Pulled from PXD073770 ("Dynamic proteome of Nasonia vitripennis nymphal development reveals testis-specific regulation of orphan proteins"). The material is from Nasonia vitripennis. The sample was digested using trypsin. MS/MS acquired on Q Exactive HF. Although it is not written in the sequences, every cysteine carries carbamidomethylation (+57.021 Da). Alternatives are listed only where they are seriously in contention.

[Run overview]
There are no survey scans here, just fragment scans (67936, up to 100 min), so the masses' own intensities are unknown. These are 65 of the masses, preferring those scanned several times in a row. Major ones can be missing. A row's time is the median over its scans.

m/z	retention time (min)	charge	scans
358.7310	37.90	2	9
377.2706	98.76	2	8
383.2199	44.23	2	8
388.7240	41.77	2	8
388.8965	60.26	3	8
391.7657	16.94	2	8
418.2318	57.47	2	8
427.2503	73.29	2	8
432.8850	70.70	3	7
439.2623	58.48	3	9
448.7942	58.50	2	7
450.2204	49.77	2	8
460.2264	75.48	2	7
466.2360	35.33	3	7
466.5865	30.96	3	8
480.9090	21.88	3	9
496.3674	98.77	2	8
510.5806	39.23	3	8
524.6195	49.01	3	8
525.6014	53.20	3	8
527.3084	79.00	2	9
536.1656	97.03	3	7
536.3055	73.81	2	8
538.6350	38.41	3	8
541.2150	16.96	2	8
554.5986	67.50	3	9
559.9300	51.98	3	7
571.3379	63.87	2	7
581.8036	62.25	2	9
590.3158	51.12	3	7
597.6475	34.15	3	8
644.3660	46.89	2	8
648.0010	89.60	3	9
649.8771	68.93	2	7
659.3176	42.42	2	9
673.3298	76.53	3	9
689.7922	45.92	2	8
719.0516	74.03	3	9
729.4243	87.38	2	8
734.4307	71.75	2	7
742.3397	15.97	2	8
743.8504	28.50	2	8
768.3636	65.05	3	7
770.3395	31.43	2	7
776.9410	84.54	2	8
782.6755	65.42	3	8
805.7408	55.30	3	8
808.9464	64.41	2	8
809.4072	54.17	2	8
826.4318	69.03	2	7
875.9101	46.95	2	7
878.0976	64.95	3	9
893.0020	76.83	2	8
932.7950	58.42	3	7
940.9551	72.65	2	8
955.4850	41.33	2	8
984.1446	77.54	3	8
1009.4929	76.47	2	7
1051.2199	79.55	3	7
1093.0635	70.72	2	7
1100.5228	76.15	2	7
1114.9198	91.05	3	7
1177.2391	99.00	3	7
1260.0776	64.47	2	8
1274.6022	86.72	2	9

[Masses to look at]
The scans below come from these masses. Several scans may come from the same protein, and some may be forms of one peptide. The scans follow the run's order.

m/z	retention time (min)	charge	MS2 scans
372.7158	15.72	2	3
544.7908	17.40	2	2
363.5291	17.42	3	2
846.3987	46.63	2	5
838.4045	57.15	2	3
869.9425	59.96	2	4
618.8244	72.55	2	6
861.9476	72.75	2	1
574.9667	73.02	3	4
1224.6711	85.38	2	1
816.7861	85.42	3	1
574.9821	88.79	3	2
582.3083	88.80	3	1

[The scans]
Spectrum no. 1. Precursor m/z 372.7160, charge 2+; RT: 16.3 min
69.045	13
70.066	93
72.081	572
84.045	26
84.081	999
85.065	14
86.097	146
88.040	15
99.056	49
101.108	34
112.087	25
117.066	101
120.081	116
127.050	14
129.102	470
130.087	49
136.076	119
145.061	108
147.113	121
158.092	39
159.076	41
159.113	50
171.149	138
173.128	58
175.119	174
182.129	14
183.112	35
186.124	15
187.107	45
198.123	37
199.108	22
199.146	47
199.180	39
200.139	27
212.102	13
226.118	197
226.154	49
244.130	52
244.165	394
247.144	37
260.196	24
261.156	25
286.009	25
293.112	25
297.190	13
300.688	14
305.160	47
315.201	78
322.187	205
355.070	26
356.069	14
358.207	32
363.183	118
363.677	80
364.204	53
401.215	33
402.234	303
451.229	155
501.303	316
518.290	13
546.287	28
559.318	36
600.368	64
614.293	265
Leading candidate: GSVVSAPK
Probability: 99%
Other contenders: none
Annotated peaks: 70.066: imm(P); 72.081: imm(V); 84.081: imm(K-NH3); 101.108: imm(K); 117.066: a2; 127.050: b2-H2O; 129.102: y1-H2O; 130.087: y1-NH3; 145.061: b2; 147.113: y1; 226.118: b3-H2O; 226.154: y2-H2O; 244.130: b3; 244.165: y2; 297.190: y3-H2O; 300.688: y6^2; 315.201: y3; 364.204: p-NH3^2; 402.234: y4; 501.303: y5; 600.368: y6

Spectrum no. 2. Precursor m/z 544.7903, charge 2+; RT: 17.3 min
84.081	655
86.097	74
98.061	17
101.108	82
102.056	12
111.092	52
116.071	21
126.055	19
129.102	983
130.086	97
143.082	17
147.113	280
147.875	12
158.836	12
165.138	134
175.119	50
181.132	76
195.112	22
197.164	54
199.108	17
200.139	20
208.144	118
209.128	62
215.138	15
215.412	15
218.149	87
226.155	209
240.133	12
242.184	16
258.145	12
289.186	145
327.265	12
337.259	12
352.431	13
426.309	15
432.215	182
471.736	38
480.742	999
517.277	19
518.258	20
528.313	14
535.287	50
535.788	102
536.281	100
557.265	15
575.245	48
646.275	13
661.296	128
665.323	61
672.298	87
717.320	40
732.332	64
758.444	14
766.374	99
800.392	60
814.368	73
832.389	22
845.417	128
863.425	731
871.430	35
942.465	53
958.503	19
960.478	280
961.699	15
Leading candidate: KPPTFNDAAK
Probability: 99%
Other contenders: none
Annotated peaks: 84.081: imm(K-NH3); 101.108: a1; 129.102: y1-H2O; 130.086: y1-NH3; 143.082: internal-AA; 147.113: y1; 195.112: internal-PP; 199.108: internal-PT; 200.139: y2-H2O; 208.144: b2-H2O; 209.128: b2-NH3; 218.149: y2; 226.155: b2; 289.186: y3; 432.215: y8^2; 471.736: b9^2; 480.742: y9^2; 518.258: y5; 535.788: p-H2O^2; 536.281: p-NH3^2; 575.245: internal-PTFND; 665.323: y6; 672.298: internal-PPTFND; 766.374: y7; 800.392: b7; 845.417: y8-H2O; 863.425: y8; 871.430: b8; 942.465: b9; 960.478: y9

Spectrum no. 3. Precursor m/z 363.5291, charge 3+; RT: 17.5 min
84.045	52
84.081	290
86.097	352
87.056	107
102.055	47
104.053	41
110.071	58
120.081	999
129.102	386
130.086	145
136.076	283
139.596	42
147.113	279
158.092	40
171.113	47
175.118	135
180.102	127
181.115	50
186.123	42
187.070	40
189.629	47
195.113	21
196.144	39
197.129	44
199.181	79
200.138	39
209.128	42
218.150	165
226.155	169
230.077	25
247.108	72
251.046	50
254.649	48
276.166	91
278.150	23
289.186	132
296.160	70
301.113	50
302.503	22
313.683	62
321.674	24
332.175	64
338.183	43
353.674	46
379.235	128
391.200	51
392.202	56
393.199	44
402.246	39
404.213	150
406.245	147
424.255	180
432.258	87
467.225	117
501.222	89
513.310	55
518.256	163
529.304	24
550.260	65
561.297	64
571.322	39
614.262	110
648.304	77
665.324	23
The same neutral mass as scan 2, in a different charge state and at about the same time. Recurring here: scan 2's b2, y1, y2, y3, y5 and y6.
Leading candidate: KPPTFNDAAK
Probability: 99%
Other contenders: none
Annotated peaks: 84.081: imm(K-NH3); 87.056: imm(N); 120.081: imm(F); 129.102: y1-H2O; 130.086: y1-NH3; 147.113: y1; 187.070: internal-DA; 195.113: internal-PP; 200.138: y2-H2O; 209.128: b2-NH3; 218.150: y2; 226.155: b2; 230.077: internal-ND; 278.150: internal-PPT-H2O; 289.186: y3; 296.160: internal-PPT; 301.113: internal-NDA; 404.213: y4; 406.245: b4-H2O; 424.255: b4; 518.256: y5; 571.322: b5; 665.324: y6

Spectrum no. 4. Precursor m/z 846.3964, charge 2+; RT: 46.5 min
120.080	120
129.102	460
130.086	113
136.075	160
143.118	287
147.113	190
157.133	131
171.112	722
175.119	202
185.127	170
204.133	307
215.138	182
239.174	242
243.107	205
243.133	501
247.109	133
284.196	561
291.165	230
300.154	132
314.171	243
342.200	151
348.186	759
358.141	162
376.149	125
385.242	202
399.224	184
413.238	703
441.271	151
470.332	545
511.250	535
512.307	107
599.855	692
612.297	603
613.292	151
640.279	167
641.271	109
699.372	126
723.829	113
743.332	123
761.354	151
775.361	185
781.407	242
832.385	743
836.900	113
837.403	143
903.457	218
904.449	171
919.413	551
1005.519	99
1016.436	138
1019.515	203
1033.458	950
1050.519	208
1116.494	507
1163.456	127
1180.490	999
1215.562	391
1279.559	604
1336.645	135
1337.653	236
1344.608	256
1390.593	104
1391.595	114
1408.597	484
Leading candidate: VAIEVM(ox)NSGYTYGSGK
Probability: 90%
Other contenders: none
Annotated peaks: 129.102: y1-H2O; 130.086: y1-NH3; 136.075: imm(Y); 143.118: a2; 147.113: y1; 157.133: internal-AI-CO; 171.112: b2; 185.127: internal-AI; 204.133: y2; 215.138: internal-IE-CO; 243.133: internal-IE; 247.109: internal-VM(ox); 284.196: b3; 291.165: y3; 314.171: internal-AIE; 342.200: internal-IEV; 348.186: y4; 358.141: internal-EVM(ox)-H2O; 376.149: internal-EVM(ox); 385.242: a4; 413.238: b4; 511.250: y5; 512.307: b5; 612.297: y6; 640.279: y12^2; 775.361: y7; 832.385: y8; 919.413: y9; 1016.436: y10-NH3; 1033.458: y10; 1116.494: y11-CH4SO; 1163.456: y11-NH3; 1180.490: y11; 1215.562: y12-CH4SO; 1279.559: y12; 1344.608: b12; 1390.593: y13-H2O; 1391.595: y13-H2O isotope; 1408.597: y13

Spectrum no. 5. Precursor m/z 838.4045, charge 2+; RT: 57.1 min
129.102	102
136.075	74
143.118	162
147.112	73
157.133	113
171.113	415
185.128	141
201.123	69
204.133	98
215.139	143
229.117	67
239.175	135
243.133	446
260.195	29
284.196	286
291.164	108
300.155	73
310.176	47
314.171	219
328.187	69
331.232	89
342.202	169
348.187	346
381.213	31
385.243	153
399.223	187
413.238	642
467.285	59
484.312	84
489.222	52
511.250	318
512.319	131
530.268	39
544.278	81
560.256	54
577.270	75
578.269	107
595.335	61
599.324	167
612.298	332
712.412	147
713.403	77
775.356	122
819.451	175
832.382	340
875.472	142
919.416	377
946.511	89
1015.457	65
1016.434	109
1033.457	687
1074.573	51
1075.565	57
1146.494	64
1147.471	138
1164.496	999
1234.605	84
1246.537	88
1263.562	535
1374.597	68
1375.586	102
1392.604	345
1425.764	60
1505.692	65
Against scan 4, the neutral mass is about 15.98 Da lighter. The peaks in common include scan 4's y3, y4, y5, y6, y7, y8, y9 and y10. Shifted by that mass: scan 4's y11 to 1164.496, y12 to 1263.562, y13 to 1392.604.
Leading candidate: VAIEVMNSGYTYGSGK
Probability: 99%
Other contenders: none
Annotated peaks: 129.102: y1-H2O; 136.075: imm(Y); 143.118: a2; 147.112: y1; 157.133: internal-AI-CO; 171.113: b2; 185.128: internal-AI; 201.123: internal-EV-CO; 204.133: y2; 215.139: internal-IE-CO; 229.117: internal-EV; 243.133: internal-IE; 284.196: b3; 291.164: y3; 314.171: internal-AIE; 342.202: internal-IEV; 348.187: y4; 385.243: a4; 413.238: b4; 511.250: y5; 612.298: y6; 775.356: y7; 832.382: y8; 919.416: y9; 1016.434: y10-NH3; 1033.457: y10; 1146.494: y11-H2O; 1147.471: y11-NH3; 1164.496: y11; 1246.537: y12-NH3; 1263.562: y12; 1374.597: y13-H2O; 1375.586: y13-NH3; 1392.604: y13; 1505.692: y14

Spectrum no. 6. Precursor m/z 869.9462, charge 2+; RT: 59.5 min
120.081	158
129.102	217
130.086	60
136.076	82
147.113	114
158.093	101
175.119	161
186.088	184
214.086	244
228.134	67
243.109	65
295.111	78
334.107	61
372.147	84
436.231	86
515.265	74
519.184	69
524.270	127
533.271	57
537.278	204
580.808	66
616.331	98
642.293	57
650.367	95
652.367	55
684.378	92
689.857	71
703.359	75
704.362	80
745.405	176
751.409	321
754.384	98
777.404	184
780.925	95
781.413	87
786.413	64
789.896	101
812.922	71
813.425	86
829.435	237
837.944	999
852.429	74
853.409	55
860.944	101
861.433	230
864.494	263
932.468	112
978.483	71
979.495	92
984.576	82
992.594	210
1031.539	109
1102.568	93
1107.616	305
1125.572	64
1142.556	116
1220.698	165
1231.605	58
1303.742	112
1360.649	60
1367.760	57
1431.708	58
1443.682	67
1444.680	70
Leading candidate: NAGEM(ox)IDKLTLTFNR
Probability: 99%
Other contenders: none
Annotated peaks: 120.081: imm(F); 158.093: a2; 175.119: y1; 186.088: b2; 243.109: b3; 334.107: internal-GEM(ox); 372.147: b4; 436.231: y3; 519.184: b5; 537.278: y4; 650.367: y5; 684.378: y11^2; 745.405: y13-CH4SO^2; 751.409: y6; 777.404: y13^2; 780.925: y14-CH4SO^2; 812.922: y14^2; 813.425: y14^2 isotope; 837.944: p-CH4SO^2; 860.944: p-H2O^2; 861.433: p-NH3^2; 864.494: y7; 992.594: y8; 1107.616: y9; 1220.698: y10; 1303.742: y11-CH4SO

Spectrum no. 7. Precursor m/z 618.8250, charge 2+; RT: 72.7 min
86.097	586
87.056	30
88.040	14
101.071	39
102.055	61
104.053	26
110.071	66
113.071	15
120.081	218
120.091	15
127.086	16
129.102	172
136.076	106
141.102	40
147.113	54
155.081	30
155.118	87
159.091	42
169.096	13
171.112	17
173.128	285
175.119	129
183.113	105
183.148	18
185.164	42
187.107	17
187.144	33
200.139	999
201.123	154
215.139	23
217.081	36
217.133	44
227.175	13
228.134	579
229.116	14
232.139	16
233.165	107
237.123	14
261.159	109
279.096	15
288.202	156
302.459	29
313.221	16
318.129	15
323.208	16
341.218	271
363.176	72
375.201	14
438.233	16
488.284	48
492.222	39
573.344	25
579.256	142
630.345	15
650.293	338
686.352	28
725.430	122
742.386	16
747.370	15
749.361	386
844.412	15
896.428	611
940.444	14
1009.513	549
Leading candidate: NILFVASEMGR
Probability: 99%
Other contenders: none
Annotated peaks: 86.097: imm(L/I); 87.056: a1; 102.055: imm(E); 104.053: imm(M); 120.081: imm(F); 171.112: internal-VA; 175.119: y1; 200.139: a2; 217.081: internal-SE; 227.175: internal-IL; 228.134: b2; 232.139: y2; 233.165: internal-LF-CO; 261.159: internal-LF; 313.221: a3; 323.208: b3-H2O; 341.218: b3; 488.284: b4; 492.222: y4; 579.256: y5; 650.293: y6; 749.361: y7; 896.428: y8; 1009.513: y9

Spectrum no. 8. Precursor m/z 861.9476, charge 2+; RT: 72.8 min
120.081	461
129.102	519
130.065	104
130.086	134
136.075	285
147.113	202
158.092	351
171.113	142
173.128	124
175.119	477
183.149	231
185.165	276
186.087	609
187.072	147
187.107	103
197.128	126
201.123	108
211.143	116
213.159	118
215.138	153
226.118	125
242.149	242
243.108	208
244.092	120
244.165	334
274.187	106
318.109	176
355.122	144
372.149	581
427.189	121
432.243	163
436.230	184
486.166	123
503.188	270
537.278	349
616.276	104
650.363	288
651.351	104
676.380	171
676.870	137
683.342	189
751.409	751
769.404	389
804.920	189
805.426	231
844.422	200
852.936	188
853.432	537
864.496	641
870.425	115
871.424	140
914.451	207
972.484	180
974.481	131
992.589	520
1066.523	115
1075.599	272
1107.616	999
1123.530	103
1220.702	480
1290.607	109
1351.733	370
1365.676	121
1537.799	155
Against scan 6, this peptide measures about 16.00 Da lighter. Shared peaks include that scan's y3, y4, y5, y6, y7, y8, y9 and y10. Moved by the same mass, divided by the ion's charge: that scan's b5 to 503.188, y11^2 to 676.380, y13^2 to 769.404, y14^2 to 804.920.
Leading candidate: NAGEMIDKLTLTFNR
Probability: 99%
Other contenders: none
Annotated peaks: 120.081: imm(F); 158.092: a2; 175.119: y1; 186.087: b2; 187.072: internal-GE; 197.128: internal-LT-H2O; 215.138: internal-LT; 243.108: b3; 318.109: internal-GEM; 355.122: b4-NH3; 372.149: b4; 436.230: y3; 486.166: b5-NH3; 503.188: b5; 537.278: y4; 616.276: b6; 650.363: y5; 676.380: y11^2; 751.409: y6; 769.404: y13^2; 804.920: y14^2; 805.426: y14^2 isotope; 852.936: p-H2O^2; 853.432: p-NH3^2; 864.496: y7; 972.484: b9; 992.589: y8; 1107.616: y9; 1220.702: y10; 1351.733: y11; 1537.799: y13

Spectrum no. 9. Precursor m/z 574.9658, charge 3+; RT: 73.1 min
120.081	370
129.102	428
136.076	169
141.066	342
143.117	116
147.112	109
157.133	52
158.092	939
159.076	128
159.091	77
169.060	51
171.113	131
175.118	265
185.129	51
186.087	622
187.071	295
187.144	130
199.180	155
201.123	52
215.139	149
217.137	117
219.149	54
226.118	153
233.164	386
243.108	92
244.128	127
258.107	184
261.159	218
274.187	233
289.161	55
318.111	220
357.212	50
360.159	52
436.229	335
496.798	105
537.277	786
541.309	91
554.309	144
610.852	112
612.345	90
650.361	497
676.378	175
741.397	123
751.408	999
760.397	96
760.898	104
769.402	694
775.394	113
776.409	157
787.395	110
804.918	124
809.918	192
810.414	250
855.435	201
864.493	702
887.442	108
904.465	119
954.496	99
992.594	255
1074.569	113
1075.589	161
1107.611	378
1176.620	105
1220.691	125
Same neutral mass as scan 8, in a different charge state and at about the same time. Shared peaks include scan 8's y6, y7, y8, y9, y10, y11^2, y13^2 and y14^2.
Leading candidate: NAGEMIDKLTLTFNR
Probability: 99%
Other contenders: none
Annotated peaks: 120.081: imm(F); 158.092: a2; 159.076: internal-GE-CO; 169.060: b2-NH3; 175.118: y1; 186.087: b2; 187.071: internal-GE; 187.144: internal-LT-CO; 215.139: internal-LT; 243.108: b3; 244.128: internal-DK; 258.107: internal-AGE; 289.161: y2; 318.111: internal-GEM; 357.212: internal-IDK; 360.159: internal-MID; 436.229: y3; 496.798: y8^2; 537.277: y4; 554.309: y9^2; 610.852: y10^2; 650.361: y5; 676.378: y11^2; 751.408: y6; 760.397: y13-H2O^2; 760.898: y13-NH3^2; 769.402: y13^2; 804.918: y14^2; 864.493: y7; 992.594: y8; 1107.611: y9; 1220.691: y10

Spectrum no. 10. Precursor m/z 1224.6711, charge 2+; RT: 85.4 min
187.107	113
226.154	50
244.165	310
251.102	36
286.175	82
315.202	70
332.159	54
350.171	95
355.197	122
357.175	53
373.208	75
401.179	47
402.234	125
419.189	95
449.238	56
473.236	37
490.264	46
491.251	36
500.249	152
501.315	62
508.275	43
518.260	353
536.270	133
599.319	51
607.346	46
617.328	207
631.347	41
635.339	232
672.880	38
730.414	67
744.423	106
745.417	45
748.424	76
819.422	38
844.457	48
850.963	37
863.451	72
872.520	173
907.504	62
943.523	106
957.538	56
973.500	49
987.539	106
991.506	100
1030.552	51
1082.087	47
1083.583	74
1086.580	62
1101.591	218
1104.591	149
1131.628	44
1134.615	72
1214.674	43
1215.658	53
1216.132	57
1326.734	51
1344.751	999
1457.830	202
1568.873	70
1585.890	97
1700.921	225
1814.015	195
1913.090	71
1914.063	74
Relative to scan 1, this peptide measures about 1703.91 Da heavier. The peaks in common include scan 1's y2, y3 and y4.
Leading candidate: SVVSYVIDQLPLFDKGSVVSAPK
Probability: 99%
Other contenders: none
Annotated peaks: 187.107: b2; 226.154: y2-H2O; 244.165: y2; 251.102: internal-SY; 286.175: b3; 315.202: y3; 332.159: internal-VSY-H2O; 350.171: internal-VSY; 355.197: b4-H2O; 357.175: internal-IDQ; 373.208: b4; 402.234: y4; 449.238: internal-VVSY; 473.236: internal-PLFD; 491.251: internal-YVID; 508.275: a5; 518.260: b5-H2O; 536.270: b5; 607.346: a6; 617.328: b6-H2O; 635.339: b6; 672.880: y13^2; 730.414: b7-H2O; 744.423: y8; 748.424: b7; 844.457: b15-NH3^2; 850.963: y16^2; 863.451: b8; 872.520: y9; 907.504: y17^2; 973.500: b9-H2O; 987.539: y10; 991.506: b9; 1082.087: y20^2; 1086.580: b10-H2O; 1104.591: b10; 1131.628: y21^2; 1134.615: y11; 1215.658: p-H2O^2; 1326.734: y13-H2O; 1344.751: y13; 1457.830: y14; 1568.873: y15-NH3; 1585.890: y15; 1700.921: y16; 1814.015: y17

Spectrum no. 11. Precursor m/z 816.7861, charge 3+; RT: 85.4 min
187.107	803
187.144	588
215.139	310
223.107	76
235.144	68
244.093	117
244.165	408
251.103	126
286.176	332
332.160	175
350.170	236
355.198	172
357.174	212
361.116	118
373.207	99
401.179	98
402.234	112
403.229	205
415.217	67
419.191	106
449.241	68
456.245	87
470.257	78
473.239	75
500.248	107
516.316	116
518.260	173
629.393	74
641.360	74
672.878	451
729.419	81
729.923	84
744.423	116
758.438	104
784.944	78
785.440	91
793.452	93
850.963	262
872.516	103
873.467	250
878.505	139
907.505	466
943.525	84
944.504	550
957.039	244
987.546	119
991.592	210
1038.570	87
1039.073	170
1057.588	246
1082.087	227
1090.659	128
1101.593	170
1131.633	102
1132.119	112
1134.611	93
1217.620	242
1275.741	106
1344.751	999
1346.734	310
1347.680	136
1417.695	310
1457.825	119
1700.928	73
The same neutral mass as scan 10, at another charge and at about the same time. The peaks in common include that scan's y11, y13, y13^2, y14, y16, y16^2, y17^2 and y20^2.
Leading candidate: SVVSYVIDQLPLFDKGSVVSAPK
Probability: 99%
Other contenders: none
Annotated peaks: 187.107: b2; 223.107: internal-SY-CO; 244.093: internal-DQ; 244.165: y2; 251.103: internal-SY; 286.176: b3; 332.160: internal-VSY-H2O; 350.170: internal-VSY; 355.198: b4-H2O; 357.174: internal-IDQ; 373.207: b4; 402.234: y4; 449.241: internal-VVSY; 456.245: internal-VIDQ; 470.257: internal-IDQL; 473.239: internal-PLFD; 518.260: b5-H2O; 672.878: y13^2; 729.419: y14^2; 729.923: y14^2 isotope; 744.423: y8; 784.944: y15-NH3^2; 785.440: y15-NH3^2 isotope; 793.452: y15^2; 850.963: y16^2; 872.516: y9; 907.505: y17^2; 957.039: y18^2; 987.546: y10; 1038.570: y19^2; 1039.073: y19^2 isotope; 1082.087: y20^2; 1134.611: y11; 1344.751: y13; 1457.825: y14; 1700.928: y16
Another precursor seems to contribute: TIAECLADELINAAK/2 at m/z 816.42, with 215.139: b2; 403.229: y4; 415.217: b4; 516.316: y5; 629.393: y6; 758.438: y7; 873.467: y8; 944.504: y9; 1057.588: y10; 1217.620: y11; 1417.695: y13

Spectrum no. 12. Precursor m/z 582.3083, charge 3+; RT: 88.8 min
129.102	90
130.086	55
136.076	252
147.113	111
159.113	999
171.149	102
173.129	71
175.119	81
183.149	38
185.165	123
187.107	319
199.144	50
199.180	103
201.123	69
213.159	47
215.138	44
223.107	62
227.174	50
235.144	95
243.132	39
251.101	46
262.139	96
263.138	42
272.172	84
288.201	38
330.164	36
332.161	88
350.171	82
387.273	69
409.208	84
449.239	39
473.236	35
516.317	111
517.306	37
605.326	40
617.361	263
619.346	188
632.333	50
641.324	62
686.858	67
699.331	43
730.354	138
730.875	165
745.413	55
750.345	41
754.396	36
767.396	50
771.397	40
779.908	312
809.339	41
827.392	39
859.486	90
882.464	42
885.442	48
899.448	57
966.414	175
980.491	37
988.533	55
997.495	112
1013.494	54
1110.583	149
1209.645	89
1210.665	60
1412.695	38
Against scan 10, this peptide measures about 703.42 Da lighter. Shared peaks include scan 10's b2. Moved by the same mass, divided by the ion's charge: scan 10's y16 to 997.495 (y8 here), y17 to 1110.583 (y9 here), y21^2 to 779.908 (y13^2 here).
Leading candidate: SVVSYVIDQLPLFDK, carrying a sodium ion in place of a proton (+21.982 Da) at an undetermined site
Probability: 90%
Other contenders: none
Annotated peaks: 129.102: y1-H2O; 130.086: y1-NH3; 136.076: imm(Y); 147.113: y1; 159.113: a2; 171.149: internal-VV-CO; 185.165: internal-VI-CO; 187.107: b2; 199.144: internal-VV; 213.159: internal-VI; 223.107: internal-SY-CO; 235.144: internal-YV-CO; 251.101: internal-SY; 262.139: y2; 263.138: internal-YV; 332.161: internal-VSY-H2O; 350.171: internal-VSY; 409.208: y3; 449.239: internal-VVSY; 473.236: internal-PLFD; 605.326: y10^2; 619.346: y5; 686.858: y11^2; 771.397: y13-NH3^2; 779.908: y13^2; 885.442: b8; 997.495: y8; 1013.494: b9; 1110.583: y9; 1209.645: y10

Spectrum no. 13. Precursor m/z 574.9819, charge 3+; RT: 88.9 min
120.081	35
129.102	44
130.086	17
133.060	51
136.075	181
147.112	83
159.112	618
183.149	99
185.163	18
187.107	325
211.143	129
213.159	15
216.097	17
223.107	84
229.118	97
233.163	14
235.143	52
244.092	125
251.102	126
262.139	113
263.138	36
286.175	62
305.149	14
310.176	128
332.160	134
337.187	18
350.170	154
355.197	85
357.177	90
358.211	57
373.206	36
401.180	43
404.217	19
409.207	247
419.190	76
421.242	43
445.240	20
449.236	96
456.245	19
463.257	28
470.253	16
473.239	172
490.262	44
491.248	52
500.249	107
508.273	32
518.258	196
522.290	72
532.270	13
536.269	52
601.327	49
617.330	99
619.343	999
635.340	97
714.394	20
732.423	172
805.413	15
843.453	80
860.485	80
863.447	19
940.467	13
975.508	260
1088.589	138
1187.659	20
Against scan 12, the neutral mass is about 21.98 Da lighter. Shared peaks include scan 12's b2, y1, y2, y3 and y5. Shifted by that mass: that scan's b8 to 863.447, y8 to 975.508, y9 to 1088.589, y10 to 1187.659.
Leading candidate: SVVSYVIDQLPLFDK
Probability: 99%
Other contenders: none
Annotated peaks: 120.081: imm(F); 129.102: y1-H2O; 130.086: y1-NH3; 136.075: imm(Y); 147.112: y1; 159.112: a2; 183.149: internal-LP-CO; 185.163: internal-VI-CO; 187.107: b2; 211.143: internal-LP; 213.159: internal-VI; 216.097: internal-DQ-CO; 223.107: internal-SY-CO; 229.118: internal-ID; 235.143: internal-YV-CO; 244.092: internal-DQ; 251.102: internal-SY; 262.139: y2; 263.138: internal-YV; 286.175: b3; 310.176: y5^2; 332.160: internal-VSY-H2O; 350.170: internal-VSY; 355.197: b4-H2O; 357.177: internal-IDQ; 358.211: internal-PLF; 373.206: b4; 409.207: y3; 449.236: internal-VVSY; 456.245: internal-VIDQ; 473.239: internal-PLFD; 491.248: internal-YVID; 508.273: a5; 518.258: b5-H2O; 522.290: y4; 536.269: b5; 601.327: y5-H2O; 617.330: b6-H2O; 619.343: y5; 635.340: b6; 732.423: y6; 843.453: y7-NH3; 860.485: y7; 863.447: b8; 975.508: y8; 1088.589: y9; 1187.659: y10

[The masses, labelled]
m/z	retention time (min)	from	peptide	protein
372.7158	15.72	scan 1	GSVVSAPK	ATP synthase subunit gamma (A0A7M6UG97)
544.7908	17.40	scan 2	KPPTFNDAAK	ATP synthase subunit gamma (A0A7M6UG97)
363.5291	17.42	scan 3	KPPTFNDAAK	ATP synthase subunit gamma (A0A7M6UG97)
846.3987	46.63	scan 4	VAIEVM(ox)NSGYTYGSGK	ATP synthase subunit gamma (A0A7M6UG97)
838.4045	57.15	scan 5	VAIEVMNSGYTYGSGK	ATP synthase subunit gamma (A0A7M6UG97)
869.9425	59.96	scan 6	NAGEM(ox)IDKLTLTFNR	ATP synthase subunit gamma (A0A7M6UG97)
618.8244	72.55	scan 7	NILFVASEMGR	ATP synthase subunit gamma (A0A7M6UG97)
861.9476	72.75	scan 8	NAGEMIDKLTLTFNR	ATP synthase subunit gamma (A0A7M6UG97)
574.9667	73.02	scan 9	NAGEMIDKLTLTFNR	ATP synthase subunit gamma (A0A7M6UG97)
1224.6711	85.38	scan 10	SVVSYVIDQLPLFDKGSVVSAPK	ATP synthase subunit gamma (A0A7M6UG97)
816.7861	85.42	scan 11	SVVSYVIDQLPLFDKGSVVSAPK	ATP synthase subunit gamma (A0A7M6UG97)
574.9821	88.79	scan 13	SVVSYVIDQLPLFDK	ATP synthase subunit gamma (A0A7M6UG97)
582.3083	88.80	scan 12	SVVSYVIDQLPLFDK + a sodium ion in place of a proton (+21.982 Da) (site open)	ATP synthase subunit gamma (A0A7M6UG97)

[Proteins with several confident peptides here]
- Scans 1, 2, 3, 4, 5, 6, 7, 8, 9, 10, 11, 12 and 13: 7 peptides of ATP synthase subunit gamma (100115633, A0A7M6UG97). These scans cover residues 146-182, 190-212 and 261-275 of its 296 residues.